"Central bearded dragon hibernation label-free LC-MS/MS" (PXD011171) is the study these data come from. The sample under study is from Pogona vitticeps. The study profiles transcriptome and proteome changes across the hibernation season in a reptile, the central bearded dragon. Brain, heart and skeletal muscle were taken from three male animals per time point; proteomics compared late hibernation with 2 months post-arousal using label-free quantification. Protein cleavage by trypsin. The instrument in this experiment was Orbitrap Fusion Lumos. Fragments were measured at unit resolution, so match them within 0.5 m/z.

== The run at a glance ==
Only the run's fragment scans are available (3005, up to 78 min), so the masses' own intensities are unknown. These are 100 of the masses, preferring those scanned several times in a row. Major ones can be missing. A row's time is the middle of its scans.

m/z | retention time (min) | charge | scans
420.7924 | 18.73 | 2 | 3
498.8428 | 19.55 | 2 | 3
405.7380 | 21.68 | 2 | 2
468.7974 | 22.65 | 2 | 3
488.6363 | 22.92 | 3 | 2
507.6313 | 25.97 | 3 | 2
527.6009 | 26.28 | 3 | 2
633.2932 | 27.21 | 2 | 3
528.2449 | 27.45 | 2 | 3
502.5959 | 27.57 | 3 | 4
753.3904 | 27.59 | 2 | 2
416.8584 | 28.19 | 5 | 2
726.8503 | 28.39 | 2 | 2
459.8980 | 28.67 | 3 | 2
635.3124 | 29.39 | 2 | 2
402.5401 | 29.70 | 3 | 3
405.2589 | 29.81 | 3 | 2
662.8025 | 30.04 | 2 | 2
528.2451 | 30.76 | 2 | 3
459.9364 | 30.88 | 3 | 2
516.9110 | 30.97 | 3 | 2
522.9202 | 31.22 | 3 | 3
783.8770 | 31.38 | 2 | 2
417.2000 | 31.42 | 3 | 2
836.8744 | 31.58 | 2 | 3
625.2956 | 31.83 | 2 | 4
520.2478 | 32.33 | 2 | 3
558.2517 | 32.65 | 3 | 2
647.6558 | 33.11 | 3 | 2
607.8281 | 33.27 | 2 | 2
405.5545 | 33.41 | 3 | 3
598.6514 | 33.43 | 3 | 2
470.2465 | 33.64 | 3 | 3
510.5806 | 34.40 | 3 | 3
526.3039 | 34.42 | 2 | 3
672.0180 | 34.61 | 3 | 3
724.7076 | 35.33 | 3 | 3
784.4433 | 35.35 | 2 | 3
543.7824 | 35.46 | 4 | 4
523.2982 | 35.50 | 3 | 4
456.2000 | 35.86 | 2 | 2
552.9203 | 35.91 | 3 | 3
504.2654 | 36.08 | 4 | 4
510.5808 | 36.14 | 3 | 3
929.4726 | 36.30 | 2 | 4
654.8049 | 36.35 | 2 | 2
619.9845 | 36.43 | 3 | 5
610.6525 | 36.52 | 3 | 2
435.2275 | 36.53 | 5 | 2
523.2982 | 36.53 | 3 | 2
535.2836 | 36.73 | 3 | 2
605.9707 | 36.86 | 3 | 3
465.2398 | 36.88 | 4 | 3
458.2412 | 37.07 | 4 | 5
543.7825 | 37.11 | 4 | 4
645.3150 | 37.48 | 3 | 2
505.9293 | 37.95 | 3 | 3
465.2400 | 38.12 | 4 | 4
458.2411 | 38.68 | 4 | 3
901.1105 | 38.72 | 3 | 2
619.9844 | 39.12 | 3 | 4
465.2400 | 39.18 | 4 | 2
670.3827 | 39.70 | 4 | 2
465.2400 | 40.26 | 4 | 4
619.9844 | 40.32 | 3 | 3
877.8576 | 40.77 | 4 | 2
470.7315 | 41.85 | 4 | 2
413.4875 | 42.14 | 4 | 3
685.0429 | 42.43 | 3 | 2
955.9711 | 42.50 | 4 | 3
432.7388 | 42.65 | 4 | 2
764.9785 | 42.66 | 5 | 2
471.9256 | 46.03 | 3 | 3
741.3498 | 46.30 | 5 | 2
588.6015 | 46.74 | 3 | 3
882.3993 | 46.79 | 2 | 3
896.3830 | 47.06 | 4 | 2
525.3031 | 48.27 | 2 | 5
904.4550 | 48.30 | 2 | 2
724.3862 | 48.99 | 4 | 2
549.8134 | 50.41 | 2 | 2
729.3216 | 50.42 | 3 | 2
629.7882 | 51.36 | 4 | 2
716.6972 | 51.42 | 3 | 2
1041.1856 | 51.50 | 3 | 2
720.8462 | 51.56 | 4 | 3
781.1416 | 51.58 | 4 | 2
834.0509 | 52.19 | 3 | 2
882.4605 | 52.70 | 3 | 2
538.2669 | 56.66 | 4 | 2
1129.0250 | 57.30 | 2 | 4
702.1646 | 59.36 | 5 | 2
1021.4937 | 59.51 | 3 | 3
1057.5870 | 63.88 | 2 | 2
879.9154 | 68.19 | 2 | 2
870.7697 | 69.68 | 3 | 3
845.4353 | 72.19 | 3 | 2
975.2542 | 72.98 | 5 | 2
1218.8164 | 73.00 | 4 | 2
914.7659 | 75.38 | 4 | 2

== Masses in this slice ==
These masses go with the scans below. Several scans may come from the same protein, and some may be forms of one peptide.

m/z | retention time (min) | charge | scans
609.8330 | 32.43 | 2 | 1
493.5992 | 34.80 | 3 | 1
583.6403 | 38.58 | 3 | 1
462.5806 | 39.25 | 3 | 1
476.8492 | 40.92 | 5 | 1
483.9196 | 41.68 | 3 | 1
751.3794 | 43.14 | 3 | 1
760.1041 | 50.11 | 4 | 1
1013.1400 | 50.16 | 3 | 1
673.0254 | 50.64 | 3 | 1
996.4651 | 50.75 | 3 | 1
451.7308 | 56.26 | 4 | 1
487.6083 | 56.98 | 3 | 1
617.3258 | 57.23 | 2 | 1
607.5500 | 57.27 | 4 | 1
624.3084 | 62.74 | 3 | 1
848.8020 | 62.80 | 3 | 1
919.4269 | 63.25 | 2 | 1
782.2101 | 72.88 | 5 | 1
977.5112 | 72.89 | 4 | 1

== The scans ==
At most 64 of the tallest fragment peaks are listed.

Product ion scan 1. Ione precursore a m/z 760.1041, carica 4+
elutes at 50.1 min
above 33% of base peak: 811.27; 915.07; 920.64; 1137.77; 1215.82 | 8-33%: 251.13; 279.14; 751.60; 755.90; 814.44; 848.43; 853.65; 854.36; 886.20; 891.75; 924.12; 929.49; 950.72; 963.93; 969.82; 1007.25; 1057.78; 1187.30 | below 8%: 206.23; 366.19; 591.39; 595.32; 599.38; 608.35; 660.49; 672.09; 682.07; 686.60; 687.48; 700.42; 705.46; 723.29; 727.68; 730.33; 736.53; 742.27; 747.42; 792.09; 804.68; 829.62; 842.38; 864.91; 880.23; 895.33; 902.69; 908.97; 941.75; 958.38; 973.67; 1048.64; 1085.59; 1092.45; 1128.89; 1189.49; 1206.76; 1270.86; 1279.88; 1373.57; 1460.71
Rank 1: MFSNQGVC[Carbamidomethyl]TLEIRKPSPYDGGTYTC[Carbamidomethyl]R (0.99)
Annotated peaks: 599.38 y4 | 700.42 y5 +T | 814.44 y7 +GG | 929.49 y8 +D | 1092.45 y9 +Y | 1189.49 y10 +P | 595.32 y10^2+ | 1373.57 y12 +PS | 687.48 y12^2+ | 751.60 y13^2+ +K | 829.62 y14^2+ +R | 886.20 y15^2+ +I | 950.72 y16^2+ +E | 1007.25 y17^2+ +L | 1057.78 y18^2+ +T | 1137.77 y19^2+ +C[Carbamidomethyl] | 1187.30 y20^2+ +V | 1215.82 y21^2+ +G | 1279.88 y22^2+ +Q | 853.65 y22^3+ | 891.75 y23^3+ +N | 920.64 y24^3+ +S | 969.82 y25^3+ +F | 279.14 b2 +MF | 366.19 b3 +S | 608.35 b5 +NQ | 924.12 b8 +GVC[Carbamidomethyl] | 973.67 b17^2+ | 747.42 b7-17 | 251.13 a2 | 755.90 p-18^4+

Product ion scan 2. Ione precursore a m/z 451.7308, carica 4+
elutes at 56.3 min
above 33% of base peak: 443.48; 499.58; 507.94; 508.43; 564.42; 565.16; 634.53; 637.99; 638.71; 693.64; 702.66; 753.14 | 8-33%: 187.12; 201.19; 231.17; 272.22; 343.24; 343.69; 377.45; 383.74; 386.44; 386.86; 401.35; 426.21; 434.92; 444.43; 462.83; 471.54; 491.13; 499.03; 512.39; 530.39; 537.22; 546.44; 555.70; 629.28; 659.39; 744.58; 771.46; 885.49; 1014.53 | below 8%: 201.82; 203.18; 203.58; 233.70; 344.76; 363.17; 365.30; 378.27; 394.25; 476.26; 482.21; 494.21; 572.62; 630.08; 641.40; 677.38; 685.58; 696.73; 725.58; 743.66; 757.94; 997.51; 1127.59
Rank 1: ADLTEFIENHYKAPR (0.99)
Annotated peaks: 272.22 y2 +PR | 343.24 y3 +A | 634.53 y5 +YK | 771.46 y6 +H | 386.44 y6^2+ | 885.49 y7 +N | 443.48 y7^2+ | 1014.53 y8 +E | 507.94 y8^2+ | 1127.59 y9 +I | 564.42 y9^2+ | 637.99 y10^2+ +F | 702.66 y11^2+ +E | 753.14 y12^2+ +T | 187.12 b2 +AD | 401.35 b4 +LT | 201.19 b4^2+ | 530.39 b5 +E | 677.38 b6 +F | 997.51 y8-17 | 757.94 b13-18^2+

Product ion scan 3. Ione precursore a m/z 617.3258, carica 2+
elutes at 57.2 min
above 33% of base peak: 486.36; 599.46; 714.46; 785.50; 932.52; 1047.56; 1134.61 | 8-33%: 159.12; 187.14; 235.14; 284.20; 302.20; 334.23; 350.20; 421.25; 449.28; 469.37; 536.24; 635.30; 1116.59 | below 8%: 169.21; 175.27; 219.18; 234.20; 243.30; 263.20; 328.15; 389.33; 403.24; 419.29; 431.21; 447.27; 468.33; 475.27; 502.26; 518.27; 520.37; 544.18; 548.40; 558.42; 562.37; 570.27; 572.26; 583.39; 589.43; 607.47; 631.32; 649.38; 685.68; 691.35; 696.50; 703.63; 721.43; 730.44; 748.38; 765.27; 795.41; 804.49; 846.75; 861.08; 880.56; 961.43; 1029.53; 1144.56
Rank 1: VSDFADIPTLR (0.99)
Annotated peaks: 175.27 y1 +R | 389.33 y3 +TL | 486.36 y4 +P | 599.46 y5 +I | 714.46 y6 +D | 785.50 y7 +A | 932.52 y8 +F | 1047.56 y9 +D | 1134.61 y10 +S | 187.14 b2 +VS | 302.20 b3 +D | 449.28 b4 +F | 520.37 b5 +A | 635.30 b6 +D | 748.38 b7 +I | 468.33 y4-18 | 469.37 y4-17 | 696.50 y6-18 | 1029.53 y9-18 | 1116.59 y10-18 | 169.21 b2-18 | 284.20 b3-18 | 431.21 b4-18 | 502.26 b5-18 | 730.44 b7-18 | 159.12 a2 | 421.25 a4

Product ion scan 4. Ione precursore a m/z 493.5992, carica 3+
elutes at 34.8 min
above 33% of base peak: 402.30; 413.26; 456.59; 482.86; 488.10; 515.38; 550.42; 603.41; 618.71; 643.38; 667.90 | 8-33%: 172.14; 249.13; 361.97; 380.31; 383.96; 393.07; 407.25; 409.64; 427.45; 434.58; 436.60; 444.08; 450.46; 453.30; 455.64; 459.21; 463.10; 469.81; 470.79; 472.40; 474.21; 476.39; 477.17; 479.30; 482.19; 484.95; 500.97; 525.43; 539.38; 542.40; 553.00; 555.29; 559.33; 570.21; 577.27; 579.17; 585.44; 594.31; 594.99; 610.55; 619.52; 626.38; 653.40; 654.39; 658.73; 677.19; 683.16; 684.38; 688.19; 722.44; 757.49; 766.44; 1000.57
Rank 1: NGAHVDKNQINIR (0.99)
Annotated peaks: 402.30 y3 +NIR | 515.38 y4 +I | 643.38 y5 +Q | 757.49 y6 +N | 1000.57 y8 +DK | 500.97 y8^2+ | 550.42 y9^2+ +V | 618.71 y10^2+ +H | 413.26 y10^3+ | 683.16 y12^2+ +GA | 172.14 b2 +NG | 380.31 b4 +AH | 479.30 b5 +V | 594.31 b6 +D | 722.44 b7 +K | 361.97 b7^2+ | 482.86 b9^2+ +NQ | 539.38 b10^2+ +I | 626.38 y5-17

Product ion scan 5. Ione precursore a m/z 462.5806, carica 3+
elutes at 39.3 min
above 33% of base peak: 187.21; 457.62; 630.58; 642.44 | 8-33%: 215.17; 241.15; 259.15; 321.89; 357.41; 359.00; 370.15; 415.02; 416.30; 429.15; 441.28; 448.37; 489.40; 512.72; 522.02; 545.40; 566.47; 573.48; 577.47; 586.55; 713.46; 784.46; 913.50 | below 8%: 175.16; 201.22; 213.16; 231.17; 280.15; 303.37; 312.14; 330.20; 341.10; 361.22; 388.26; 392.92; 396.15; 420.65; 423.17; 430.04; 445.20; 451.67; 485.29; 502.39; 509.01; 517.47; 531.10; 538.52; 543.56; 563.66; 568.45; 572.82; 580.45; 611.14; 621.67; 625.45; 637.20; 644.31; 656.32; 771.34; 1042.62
Rank 1: TIEEEAAPEIKR (0.99)
Annotated peaks: 175.16 y1 +R | 303.37 y2 +K | 416.30 y3 +I | 545.40 y4 +E | 642.44 y5 +P | 321.89 y5^2+ | 713.46 y6 +A | 357.41 y6^2+ | 784.46 y7 +A | 392.92 y7^2+ | 913.50 y8 +E | 457.62 y8^2+ | 1042.62 y9 +E | 522.02 y9^2+ | 586.55 y10^2+ +E | 429.15 y11^3+ +I | 215.17 b2 +TI | 625.45 y5-17 | 448.37 y8-18^2+ | 577.47 y10-18^2+ | 187.21 a2

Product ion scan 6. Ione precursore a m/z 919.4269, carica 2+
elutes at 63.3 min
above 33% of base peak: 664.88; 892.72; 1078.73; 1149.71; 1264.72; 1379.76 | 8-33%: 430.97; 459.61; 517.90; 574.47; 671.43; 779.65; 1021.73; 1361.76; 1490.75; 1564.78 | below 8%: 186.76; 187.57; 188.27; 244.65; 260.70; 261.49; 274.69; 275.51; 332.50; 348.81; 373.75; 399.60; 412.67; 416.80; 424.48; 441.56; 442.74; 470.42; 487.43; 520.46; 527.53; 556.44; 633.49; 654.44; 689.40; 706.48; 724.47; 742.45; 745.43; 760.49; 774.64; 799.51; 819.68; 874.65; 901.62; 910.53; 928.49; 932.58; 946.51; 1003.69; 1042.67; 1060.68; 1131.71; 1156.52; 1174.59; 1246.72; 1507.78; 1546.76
Rank 1: SGEGQDDAGELDFSGLLK (0.99)
Annotated peaks: 664.88 y6 | 779.65 y7 +D | 892.72 y8 +L | 1021.73 y9 +E | 1078.73 y10 +G | 1149.71 y11 +A | 1264.72 y12 +D | 1379.76 y13 +D | 1507.78 y14 +Q | 1564.78 y15 +G | 459.61 b5 | 574.47 b6 +D | 689.40 b7 +D | 760.49 b8 +A | 946.51 b10 +GE | 1174.59 b12 +LD | 874.65 y8-18 | 1003.69 y9-18 | 1060.68 y10-18 | 1131.71 y11-18 | 1246.72 y12-18 | 1361.76 y13-18 | 1490.75 y14-17 | 1546.76 y15-18 | 556.44 b6-18 | 671.43 b7-18 | 742.45 b8-18 | 799.51 b9-18 | 928.49 b10-18 | 1042.67 b11-17 | 1156.52 b12-18 | 910.53 p-18^2+

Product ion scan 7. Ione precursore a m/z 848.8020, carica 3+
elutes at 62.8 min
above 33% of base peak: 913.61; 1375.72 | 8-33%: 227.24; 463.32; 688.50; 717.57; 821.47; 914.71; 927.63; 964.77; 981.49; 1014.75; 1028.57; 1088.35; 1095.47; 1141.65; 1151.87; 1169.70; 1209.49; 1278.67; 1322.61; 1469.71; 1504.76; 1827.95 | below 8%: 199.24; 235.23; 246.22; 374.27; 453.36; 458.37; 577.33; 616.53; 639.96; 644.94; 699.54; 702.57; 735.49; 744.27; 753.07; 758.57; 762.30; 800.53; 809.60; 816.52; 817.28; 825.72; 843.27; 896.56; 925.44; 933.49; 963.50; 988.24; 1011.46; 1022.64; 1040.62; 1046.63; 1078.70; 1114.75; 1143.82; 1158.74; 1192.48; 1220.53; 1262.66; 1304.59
Rank 1: KIQFTVPLLEPHLDPEAAEQIR (0.99)
Annotated peaks: 616.53 y5 | 913.61 y8 +PEA | 1028.57 y9 +D | 1141.65 y10 +L | 1278.67 y11 +H | 639.96 y11^2+ | 1375.72 y12 +P | 688.50 y12^2+ | 1504.76 y13 +E | 809.60 y14^2+ +L | 1827.95 y16 +PL | 1014.75 y18^2+ +TV | 1088.35 y19^2+ +F | 717.57 b6 | 927.63 b8 +PL | 1040.62 b9 +L | 1169.70 b10 +E | 702.57 b12^2+ +PH | 896.56 y8-17 | 1011.46 y9-17 | 699.54 b6-18 | 1022.64 b9-18 | 1151.87 y20^2+ or b10-18

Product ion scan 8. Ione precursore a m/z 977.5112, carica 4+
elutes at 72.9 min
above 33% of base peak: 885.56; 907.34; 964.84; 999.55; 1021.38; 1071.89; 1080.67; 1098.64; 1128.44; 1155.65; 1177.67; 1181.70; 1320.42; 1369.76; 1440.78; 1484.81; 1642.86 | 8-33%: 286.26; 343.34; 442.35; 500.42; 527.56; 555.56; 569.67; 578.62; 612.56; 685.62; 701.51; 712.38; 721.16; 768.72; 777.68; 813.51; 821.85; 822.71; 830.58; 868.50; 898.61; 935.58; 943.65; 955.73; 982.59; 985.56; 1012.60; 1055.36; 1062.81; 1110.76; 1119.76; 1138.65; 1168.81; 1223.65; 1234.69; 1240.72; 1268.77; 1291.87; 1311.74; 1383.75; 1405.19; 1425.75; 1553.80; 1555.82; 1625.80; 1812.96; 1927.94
Rank 1: LSDGGKAANANVGIGDIVLTIDGISADGMTHLEAQNKIK (0.99)
Annotated peaks: 701.51 y6 | 830.58 y7 +E | 943.65 y8 +L | 1080.67 y9 +H | 1181.70 y10 +T | 1369.76 y12 +GM | 685.62 y12^2+ | 1484.81 y13 +D | 1555.82 y14 +A | 1642.86 y15 +S | 1812.96 y17 +GI | 907.34 y17^2+ | 1927.94 y18 +D | 1021.38 y19^2+ +I | 1071.89 y20^2+ +T | 1128.44 y21^2+ +L | 1177.67 y22^2+ +V | 1291.87 y24^2+ +DI | 1320.42 y25^2+ +G | 885.56 b10 | 999.55 b11 +N | 500.42 b11^2+ | 1098.64 b12 +V | 1155.65 b13 +G | 578.62 b13^2+ | 1268.77 b14 +I | 1440.78 b16 +GD | 721.16 b16^2+ | 1553.80 b17 +I | 777.68 b17^2+ | 813.51 y7-17 | 1625.80 y15-17 | 1168.81 y22-18^2+ | 868.50 b10-17 | 1138.65 b13-17 | 1240.72 a14 | 1062.81 y20-18^2+ or y9-18 | 1405.19 y27^2+ or b30-18^2+

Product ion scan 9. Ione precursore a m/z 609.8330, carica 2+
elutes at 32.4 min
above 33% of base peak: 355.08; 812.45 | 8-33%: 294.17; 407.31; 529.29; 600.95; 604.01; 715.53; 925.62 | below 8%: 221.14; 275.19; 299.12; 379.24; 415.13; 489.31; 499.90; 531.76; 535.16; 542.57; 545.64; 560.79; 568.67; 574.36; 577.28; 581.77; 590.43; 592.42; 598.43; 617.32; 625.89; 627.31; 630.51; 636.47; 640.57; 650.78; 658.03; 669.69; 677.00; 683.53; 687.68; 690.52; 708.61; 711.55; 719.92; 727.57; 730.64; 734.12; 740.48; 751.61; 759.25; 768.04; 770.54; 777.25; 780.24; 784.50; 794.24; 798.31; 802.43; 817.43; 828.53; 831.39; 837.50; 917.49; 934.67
Rank 1: GVHIPPEGKER (0.99)
Annotated peaks: 489.31 y4 | 715.53 y6 +PE | 812.45 y7 +P | 925.62 y8 +I | 294.17 b3 +GVH | 407.31 b4 +I | 379.24 a4 | 600.95 p-18^2+

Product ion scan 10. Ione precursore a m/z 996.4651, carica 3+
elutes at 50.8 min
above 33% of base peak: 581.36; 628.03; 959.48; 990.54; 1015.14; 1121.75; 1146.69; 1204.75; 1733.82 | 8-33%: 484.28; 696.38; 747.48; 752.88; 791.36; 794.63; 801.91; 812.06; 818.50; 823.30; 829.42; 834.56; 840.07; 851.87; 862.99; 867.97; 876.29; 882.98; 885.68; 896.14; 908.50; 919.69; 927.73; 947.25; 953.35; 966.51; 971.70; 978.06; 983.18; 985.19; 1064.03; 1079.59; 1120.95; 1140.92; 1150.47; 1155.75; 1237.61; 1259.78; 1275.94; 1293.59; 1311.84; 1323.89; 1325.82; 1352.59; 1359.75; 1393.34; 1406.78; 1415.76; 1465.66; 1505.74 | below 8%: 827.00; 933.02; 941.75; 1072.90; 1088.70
Rank 1: IRAENYPDSSC[Carbamidomethyl]LVIDSAERDDSGVYR (0.99)
Annotated peaks: 581.36 y5 | 696.38 y6 +D | 484.28 y8^2+ +RD | 628.03 y11^2+ +SAE | 791.36 y14^2+ +VID | 971.70 y17^2+ +SC[Carbamidomethyl]L | 1015.14 y18^2+ +S | 1072.90 y19^2+ +D | 1120.95 y20^2+ +P | 1259.78 y22^2+ +NY | 1359.75 y24^2+ +AE | 747.48 b6 | 959.48 b8 +PD | 1293.59 b11 +SSC[Carbamidomethyl] | 1406.78 b12 +L | 1505.74 b13 +V | 1733.82 b15 +ID | 1146.69 b20^2+ | 1325.82 b24^2+ | 1237.61 y11-17 | 1352.59 y12-17 | 1465.66 y13-17 | 990.54 p-18^3+

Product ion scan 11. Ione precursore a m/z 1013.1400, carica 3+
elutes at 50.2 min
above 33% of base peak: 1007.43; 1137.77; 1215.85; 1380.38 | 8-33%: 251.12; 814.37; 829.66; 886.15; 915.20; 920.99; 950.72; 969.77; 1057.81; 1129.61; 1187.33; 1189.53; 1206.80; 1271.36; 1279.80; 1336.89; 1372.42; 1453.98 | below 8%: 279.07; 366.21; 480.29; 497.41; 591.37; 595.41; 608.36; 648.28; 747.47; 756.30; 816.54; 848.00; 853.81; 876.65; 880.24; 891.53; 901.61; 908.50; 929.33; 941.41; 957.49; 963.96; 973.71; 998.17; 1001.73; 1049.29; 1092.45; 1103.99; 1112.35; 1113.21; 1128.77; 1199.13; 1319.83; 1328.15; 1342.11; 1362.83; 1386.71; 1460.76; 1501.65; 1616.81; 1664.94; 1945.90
Same neutral mass as scan 1, at another charge and at about the same time. Recurring here: scan 1's y16^2+, y18^2+, y19^2+, y20^2+, y21^2+, y22^2+, y23^3+ and y25^3+.
Rank 1: MFSNQGVC[Carbamidomethyl]TLEIRKPSPYDGGTYTC[Carbamidomethyl]R (0.99)
Annotated peaks: 814.37 y7 | 929.33 y8 +D | 1092.45 y9 +Y | 1189.53 y10 +P | 595.41 y10^2+ | 1501.65 y13 +KPS | 829.66 y14^2+ +R | 886.15 y15^2+ +I | 950.72 y16^2+ +E | 1057.81 y18^2+ +TL | 1137.77 y19^2+ +C[Carbamidomethyl] | 1187.33 y20^2+ +V | 1215.85 y21^2+ +G | 1279.80 y22^2+ +Q | 1336.89 y23^2+ +N | 891.53 y23^3+ | 1380.38 y24^2+ +S | 1453.98 y25^2+ +F | 969.77 y25^3+ | 279.07 b2 +MF | 366.21 b3 +S | 480.29 b4 +N | 608.36 b5 +Q | 1664.94 b14 | 1945.90 b17 +PSP | 973.71 b17^2+ | 941.41 y16-18^2+ | 998.17 y17-18^2+ | 1206.80 y21-18^2+ | 648.28 b6-17 | 747.47 b7-17 | 251.12 a2

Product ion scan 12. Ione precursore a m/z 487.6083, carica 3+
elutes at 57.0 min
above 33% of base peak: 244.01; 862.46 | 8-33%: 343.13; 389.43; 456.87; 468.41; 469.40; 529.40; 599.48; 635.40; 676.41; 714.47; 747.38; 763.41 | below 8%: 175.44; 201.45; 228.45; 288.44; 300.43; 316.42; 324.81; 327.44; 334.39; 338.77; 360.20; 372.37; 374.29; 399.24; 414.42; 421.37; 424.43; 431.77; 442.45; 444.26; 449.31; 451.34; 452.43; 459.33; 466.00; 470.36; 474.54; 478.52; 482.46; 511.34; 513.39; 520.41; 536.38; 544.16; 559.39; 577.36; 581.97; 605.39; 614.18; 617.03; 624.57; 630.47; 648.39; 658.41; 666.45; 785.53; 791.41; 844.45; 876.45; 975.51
Against scan 3, this peptide measures about 227.17 Da heavier. The peaks in common include that scan's y3, y5, y6 and y7. Moved by the same mass: scan 3's b2 to 414.42 (b4 here), b3 to 529.40 (b5 here), b4 to 676.41 (b6 here), b5 to 747.38 (b7 here), b6 to 862.46 (b8 here).
Rank 1: VKVSDFADIPTLR (0.99)
Annotated peaks: 389.43 y3 +TLR | 244.01 y4^2+ +P | 599.48 y5 +I | 714.47 y6 +D | 785.53 y7 +A | 327.44 b3 +VKV | 414.42 b4 +S | 529.40 b5 +D | 676.41 b6 +F | 338.77 b6^2+ | 747.38 b7 +A | 374.29 b7^2+ | 862.46 b8 +D | 975.51 b9 +I | 468.41 y4-18 | 469.40 y4-17 | 511.34 b5-18 | 470.36 y4-17 isotope

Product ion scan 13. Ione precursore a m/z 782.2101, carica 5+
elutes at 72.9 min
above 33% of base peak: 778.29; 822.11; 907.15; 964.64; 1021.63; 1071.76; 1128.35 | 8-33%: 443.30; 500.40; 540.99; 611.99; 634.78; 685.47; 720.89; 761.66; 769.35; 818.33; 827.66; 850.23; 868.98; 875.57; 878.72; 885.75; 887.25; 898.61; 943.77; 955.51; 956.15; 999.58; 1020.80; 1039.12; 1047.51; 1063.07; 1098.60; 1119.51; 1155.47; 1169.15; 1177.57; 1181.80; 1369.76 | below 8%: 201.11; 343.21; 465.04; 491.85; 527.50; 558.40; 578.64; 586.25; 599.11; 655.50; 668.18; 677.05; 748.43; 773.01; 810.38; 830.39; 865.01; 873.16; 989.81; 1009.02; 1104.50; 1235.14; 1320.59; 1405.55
Same neutral mass as scan 8, at another charge and at about the same time. The peaks in common include that scan's y10, y12, y12^2+, y17^2+, y20^2+, y21^2+, y22^2+ and y25^2+.
Rank 1: LSDGGKAANANVGIGDIVLTIDGISADGMTHLEAQNKIK (0.99)
Annotated peaks: 830.39 y7 | 943.77 y8 +L | 1181.80 y10 +TH | 1369.76 y12 +GM | 685.47 y12^2+ | 822.11 y15^2+ +SAD | 878.72 y16^2+ +I | 907.15 y17^2+ +G | 964.64 y18^2+ +D | 1071.76 y20^2+ +TI | 1128.35 y21^2+ +L | 1177.57 y22^2+ +V | 1320.59 y25^2+ +GDI | 201.11 b2 +LS | 558.40 b6 | 885.75 b10 | 443.30 b10^2+ | 999.58 b11 +N | 500.40 b11^2+ | 1098.60 b12 +V | 1155.47 b13 +G | 578.64 b13^2+ | 634.78 b14^2+ +I | 720.89 b16^2+ +GD | 1039.12 b22-18^2+ | 540.99 y9^2+ or b12-18^2+

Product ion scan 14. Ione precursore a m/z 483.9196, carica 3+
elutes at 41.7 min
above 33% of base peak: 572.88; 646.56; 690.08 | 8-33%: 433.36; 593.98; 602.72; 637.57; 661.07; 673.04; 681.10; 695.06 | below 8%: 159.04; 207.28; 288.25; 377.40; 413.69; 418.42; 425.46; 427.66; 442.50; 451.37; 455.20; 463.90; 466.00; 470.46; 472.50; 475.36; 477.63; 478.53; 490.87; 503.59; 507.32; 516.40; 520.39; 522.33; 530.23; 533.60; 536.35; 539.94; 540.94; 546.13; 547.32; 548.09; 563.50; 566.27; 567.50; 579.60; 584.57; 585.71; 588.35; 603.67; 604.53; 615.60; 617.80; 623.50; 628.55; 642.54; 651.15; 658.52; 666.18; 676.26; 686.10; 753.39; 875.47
Rank 1: ASFLRAQERVADS (0.99)
Annotated peaks: 547.32 y5 | 676.26 y6 +E | 875.47 y8 +AQ | 572.88 y10^2+ +LR | 646.56 y11^2+ +F | 690.08 y12^2+ +S | 159.04 b2 +AS | 673.04 b12^2+ | 637.57 y11-18^2+ | 681.10 y12-18^2+

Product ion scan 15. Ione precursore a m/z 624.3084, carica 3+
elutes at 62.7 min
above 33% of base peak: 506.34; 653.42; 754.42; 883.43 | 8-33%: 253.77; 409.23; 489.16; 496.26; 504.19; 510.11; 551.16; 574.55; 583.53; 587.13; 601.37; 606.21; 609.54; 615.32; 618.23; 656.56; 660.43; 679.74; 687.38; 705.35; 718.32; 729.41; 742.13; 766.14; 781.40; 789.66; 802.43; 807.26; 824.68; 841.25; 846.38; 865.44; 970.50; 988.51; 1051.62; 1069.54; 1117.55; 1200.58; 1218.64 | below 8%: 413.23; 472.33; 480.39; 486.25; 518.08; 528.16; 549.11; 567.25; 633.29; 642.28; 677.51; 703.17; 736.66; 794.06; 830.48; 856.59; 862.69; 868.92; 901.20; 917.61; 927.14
Rank 1: KFDLNSPWETFPAYR (0.99)
Annotated peaks: 409.23 y3 +AYR | 506.34 y4 +P | 253.77 y4^2+ | 653.42 y5 +F | 754.42 y6 +T | 883.43 y7 +E | 1069.54 y8 +W | 504.19 b4 | 705.35 b6 +NS | 802.43 b7 +P | 988.51 b8 +W | 1117.55 b9 +E | 1218.64 b10 +T | 865.44 y7-18 | 687.38 b6-18 | 970.50 b8-18 | 1200.58 b10-18

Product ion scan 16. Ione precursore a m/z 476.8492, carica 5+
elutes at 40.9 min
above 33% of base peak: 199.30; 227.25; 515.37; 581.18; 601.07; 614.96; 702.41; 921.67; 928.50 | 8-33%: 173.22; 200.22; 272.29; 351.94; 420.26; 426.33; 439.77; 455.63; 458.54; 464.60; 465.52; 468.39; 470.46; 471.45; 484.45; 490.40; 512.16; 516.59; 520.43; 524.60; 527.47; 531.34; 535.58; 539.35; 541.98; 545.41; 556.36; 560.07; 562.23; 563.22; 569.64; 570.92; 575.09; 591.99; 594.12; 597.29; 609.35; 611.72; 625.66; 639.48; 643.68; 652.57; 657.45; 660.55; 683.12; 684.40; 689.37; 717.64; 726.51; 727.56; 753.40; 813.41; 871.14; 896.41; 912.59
Rank 1: ILAQITGTEHMKEPEPDNTKK (0.99)
Annotated peaks: 490.40 y4 | 702.41 y6 +PD | 351.94 y6^2+ | 928.50 y8 +PE | 727.56 y12^2+ | 871.14 y15^2+ +GTE | 581.18 y15^3+ | 921.67 y16^2+ +T | 614.96 y16^3+ | 227.25 b2 +IL | 426.33 b4 +AQ | 539.35 b5 +I | 684.40 y6-18 | 813.41 y7-18 | 199.30 a2

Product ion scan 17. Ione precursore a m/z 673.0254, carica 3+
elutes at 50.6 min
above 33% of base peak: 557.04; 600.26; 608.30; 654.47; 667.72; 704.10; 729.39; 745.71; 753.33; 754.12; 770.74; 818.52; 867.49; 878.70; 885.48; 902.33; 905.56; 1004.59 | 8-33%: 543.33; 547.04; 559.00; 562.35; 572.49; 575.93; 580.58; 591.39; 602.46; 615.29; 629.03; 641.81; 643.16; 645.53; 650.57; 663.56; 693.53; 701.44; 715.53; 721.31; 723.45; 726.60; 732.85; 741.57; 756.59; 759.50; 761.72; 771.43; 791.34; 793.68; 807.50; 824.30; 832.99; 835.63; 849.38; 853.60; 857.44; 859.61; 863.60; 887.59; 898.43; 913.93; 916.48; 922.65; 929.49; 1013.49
Rank 1: SSSSKSSSFKVSPLTFNVK (0.90)
Annotated peaks: 608.30 y5 | 818.52 y7 +PL | 905.56 y8 +S | 1004.59 y9 +V | 878.70 y16^2+ | 885.48 b9 | 1013.49 b10 +K | 600.26 b12^2+ +VS | 557.04 b11^2+ or y15^3+ | 721.31 b8-17 or y6

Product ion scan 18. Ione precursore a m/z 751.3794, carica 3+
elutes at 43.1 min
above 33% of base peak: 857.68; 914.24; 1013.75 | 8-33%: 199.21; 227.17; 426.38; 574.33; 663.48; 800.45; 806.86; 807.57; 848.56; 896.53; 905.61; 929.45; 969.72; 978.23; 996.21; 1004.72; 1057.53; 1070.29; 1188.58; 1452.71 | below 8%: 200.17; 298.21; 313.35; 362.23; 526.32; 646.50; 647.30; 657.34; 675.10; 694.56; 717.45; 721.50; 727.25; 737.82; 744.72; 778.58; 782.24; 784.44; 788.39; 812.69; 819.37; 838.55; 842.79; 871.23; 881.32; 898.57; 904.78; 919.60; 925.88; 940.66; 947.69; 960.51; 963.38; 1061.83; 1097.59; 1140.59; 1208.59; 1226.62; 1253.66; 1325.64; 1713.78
Compared with scan 16, this peptide measures about 128.09 Da lighter. Shared peaks include scan 16's b2 and b4. Moved by the same mass, divided by the ion's charge: scan 16's y4 to 362.23 (y3 here), y6 to 574.33 (y5 here), y8 to 800.45 (y7 here), y12^2+ to 663.48 (y11^2+ here), y15^2+ to 806.86 (y14^2+ here).
Rank 1: ILAQITGTEHMKEPEPDNTK (0.99)
Annotated peaks: 362.23 y3 +NTK | 574.33 y5 +PD | 800.45 y7 +PE | 929.45 y8 +E | 1057.53 y9 +K | 1188.58 y10 +M | 1325.64 y11 +H | 663.48 y11^2+ | 778.58 y13^2+ +TE | 806.86 y14^2+ +G | 1713.78 y15 +T | 857.68 y15^2+ | 914.24 y16^2+ +I | 978.23 y17^2+ +Q | 1013.75 y18^2+ +A | 1070.29 y19^2+ +L | 227.17 b2 +IL | 298.21 b3 +A | 426.38 b4 +Q | 1452.71 b13 | 848.56 y15-18^2+ | 969.72 y17-17^2+ | 1004.72 y18-18^2+ | 199.21 a2

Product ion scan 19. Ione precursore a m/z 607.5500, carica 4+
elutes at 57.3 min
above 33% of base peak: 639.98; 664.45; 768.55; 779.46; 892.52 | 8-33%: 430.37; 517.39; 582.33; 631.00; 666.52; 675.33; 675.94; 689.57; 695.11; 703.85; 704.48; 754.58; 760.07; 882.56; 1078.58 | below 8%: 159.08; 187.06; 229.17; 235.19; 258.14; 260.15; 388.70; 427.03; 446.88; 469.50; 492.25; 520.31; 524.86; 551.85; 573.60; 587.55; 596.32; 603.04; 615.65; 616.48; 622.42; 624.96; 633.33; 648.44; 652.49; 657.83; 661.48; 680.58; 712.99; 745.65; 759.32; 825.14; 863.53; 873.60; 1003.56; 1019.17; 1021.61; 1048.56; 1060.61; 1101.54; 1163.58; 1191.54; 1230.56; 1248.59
Compared with scan 6, the neutral mass is about 589.33 Da heavier. Recurring here: that scan's y6, y7, y8, y9 and y10. Shifted by that mass: scan 6's b5 to 1048.56 (b10 here), b6 to 1163.58 (b11 here).
Rank 1: SAFKRSGEGQDDAGELDFSGLLK (0.99)
Annotated peaks: 260.15 y2 +LK | 430.37 y4 +GL | 517.39 y5 +S | 664.45 y6 +F | 779.46 y7 +D | 892.52 y8 +L | 446.88 y8^2+ | 1021.61 y9 +E | 1078.58 y10 +G | 754.58 y14^2+ | 159.08 b2 +SA | 863.53 b8 | 1048.56 b10 +GQ | 524.86 b10^2+ | 1163.58 b11 +D | 582.33 b11^2+ | 639.98 b12^2+ +D | 675.33 b13^2+ +A | 703.85 b14^2+ +G | 768.55 b15^2+ +E | 825.14 b16^2+ +L | 882.56 b17^2+ +D | 1003.56 y9-18 | 1060.61 y10-18 | 631.00 b12-18^2+ | 666.52 b13-18^2+ | 695.11 b14-18^2+

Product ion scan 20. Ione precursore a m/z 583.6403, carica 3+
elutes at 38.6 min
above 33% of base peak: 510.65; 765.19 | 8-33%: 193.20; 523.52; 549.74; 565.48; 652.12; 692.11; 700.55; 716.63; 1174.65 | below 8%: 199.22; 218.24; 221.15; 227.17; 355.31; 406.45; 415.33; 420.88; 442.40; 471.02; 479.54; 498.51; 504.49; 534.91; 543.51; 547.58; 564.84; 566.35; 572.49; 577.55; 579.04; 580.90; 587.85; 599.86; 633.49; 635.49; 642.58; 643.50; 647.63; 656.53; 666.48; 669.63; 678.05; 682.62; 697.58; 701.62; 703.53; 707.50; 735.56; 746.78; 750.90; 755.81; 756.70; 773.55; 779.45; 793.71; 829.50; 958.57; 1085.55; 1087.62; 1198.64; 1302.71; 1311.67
Rank 1: GYPEKSEEEKQLLAK (0.99)
Annotated peaks: 218.24 y2 +AK | 572.49 y5 +QLL | 700.55 y6 +K | 829.50 y7 +E | 415.33 y7^2+ | 958.57 y8 +E | 1087.62 y9 +E | 1174.65 y10 +S | 587.85 y10^2+ | 1302.71 y11 +K | 652.12 y11^2+ | 716.63 y12^2+ +E | 765.19 y13^2+ +P | 510.65 y13^3+ | 221.15 b2 +GY | 193.20 a2 | 701.62 y6 isotope

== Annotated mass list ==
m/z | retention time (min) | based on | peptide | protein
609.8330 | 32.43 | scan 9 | GVHIPPEGKER | PPP1R1A
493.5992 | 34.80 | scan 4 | NGAHVDKNQINIR | MYBPC1
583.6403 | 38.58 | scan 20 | GYPEKSEEEKQLLAK | CACNA1S
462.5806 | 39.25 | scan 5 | TIEEEAAPEIKR | CACNA1S
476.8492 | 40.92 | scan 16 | ILAQITGTEHMKEPEPDNTKK | PDLIM5
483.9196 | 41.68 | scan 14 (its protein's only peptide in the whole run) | ASFLRAQERVADS | RPL5 (rests on one peptide)
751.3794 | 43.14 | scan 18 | ILAQITGTEHMKEPEPDNTK | PDLIM5
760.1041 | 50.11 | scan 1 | MFSNQGVC[Carbamidomethyl]TLEIRKPSPYDGGTYTC[Carbamidomethyl]R | MYBPC1
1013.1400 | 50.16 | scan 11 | MFSNQGVC[Carbamidomethyl]TLEIRKPSPYDGGTYTC[Carbamidomethyl]R | MYBPC1
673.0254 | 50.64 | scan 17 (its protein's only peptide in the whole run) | SSSSKSSSFKVSPLTFNVK | CAVIN2 (rests on one peptide)
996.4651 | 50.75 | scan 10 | IRAENYPDSSC[Carbamidomethyl]LVIDSAERDDSGVYR | MYBPC1
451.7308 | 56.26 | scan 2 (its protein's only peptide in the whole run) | ADLTEFIENHYKAPR | UQCRC1 (rests on one peptide)
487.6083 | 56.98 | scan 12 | VKVSDFADIPTLR | OGN
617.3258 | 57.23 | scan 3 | VSDFADIPTLR | OGN
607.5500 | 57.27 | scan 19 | SAFKRSGEGQDDAGELDFSGLLK | MYBPC1
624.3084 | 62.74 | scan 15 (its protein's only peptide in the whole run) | KFDLNSPWETFPAYR | NDUFS3 (rests on one peptide)
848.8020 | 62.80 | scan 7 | KIQFTVPLLEPHLDPEAAEQIR | PPP1R1A
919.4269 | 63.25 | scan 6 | SGEGQDDAGELDFSGLLK | MYBPC1
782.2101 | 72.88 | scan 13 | LSDGGKAANANVGIGDIVLTIDGISADGMTHLEAQNKIK | PDLIM5
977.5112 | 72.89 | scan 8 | LSDGGKAANANVGIGDIVLTIDGISADGMTHLEAQNKIK | PDLIM5

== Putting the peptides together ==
- Scans 1, 4, 6, 10, 11 and 19: 5 peptides of Myosin-binding protein C, slow-type isoform X1 (MYBPC1, A0A6J0U5T7). These scans cover residues 223-245, 623-648, 948-960 and 1167-1192 of its 1243 residues.
- Scans 3 and 12: 2 peptides of Mimecan (OGN, A0A6J0UNM0). These scans cover residues 142-154 of its 307 residues.
- Scans 5 and 20: 2 peptides of Voltage-dependent L-type calcium channel subunit alpha (CACNA1S, A0ABM5G7D1). These scans cover residues 691-705 and 1585-1596 of its 1844 residues.
- Scans 7 and 9: 2 peptides of Protein phosphatase 1 regulatory subunit 1A (PPP1R1A, A0ABM5FPM7). These scans cover residues 8-29 and 184-194 of its 198 residues.
- Scans 8, 13, 16 and 18: 3 peptides of PDZ and LIM domain protein 5 isoform X1 (PDLIM5, A0ABM5GK33). These scans cover residues 33-71 and 303-323 of its 899 residues.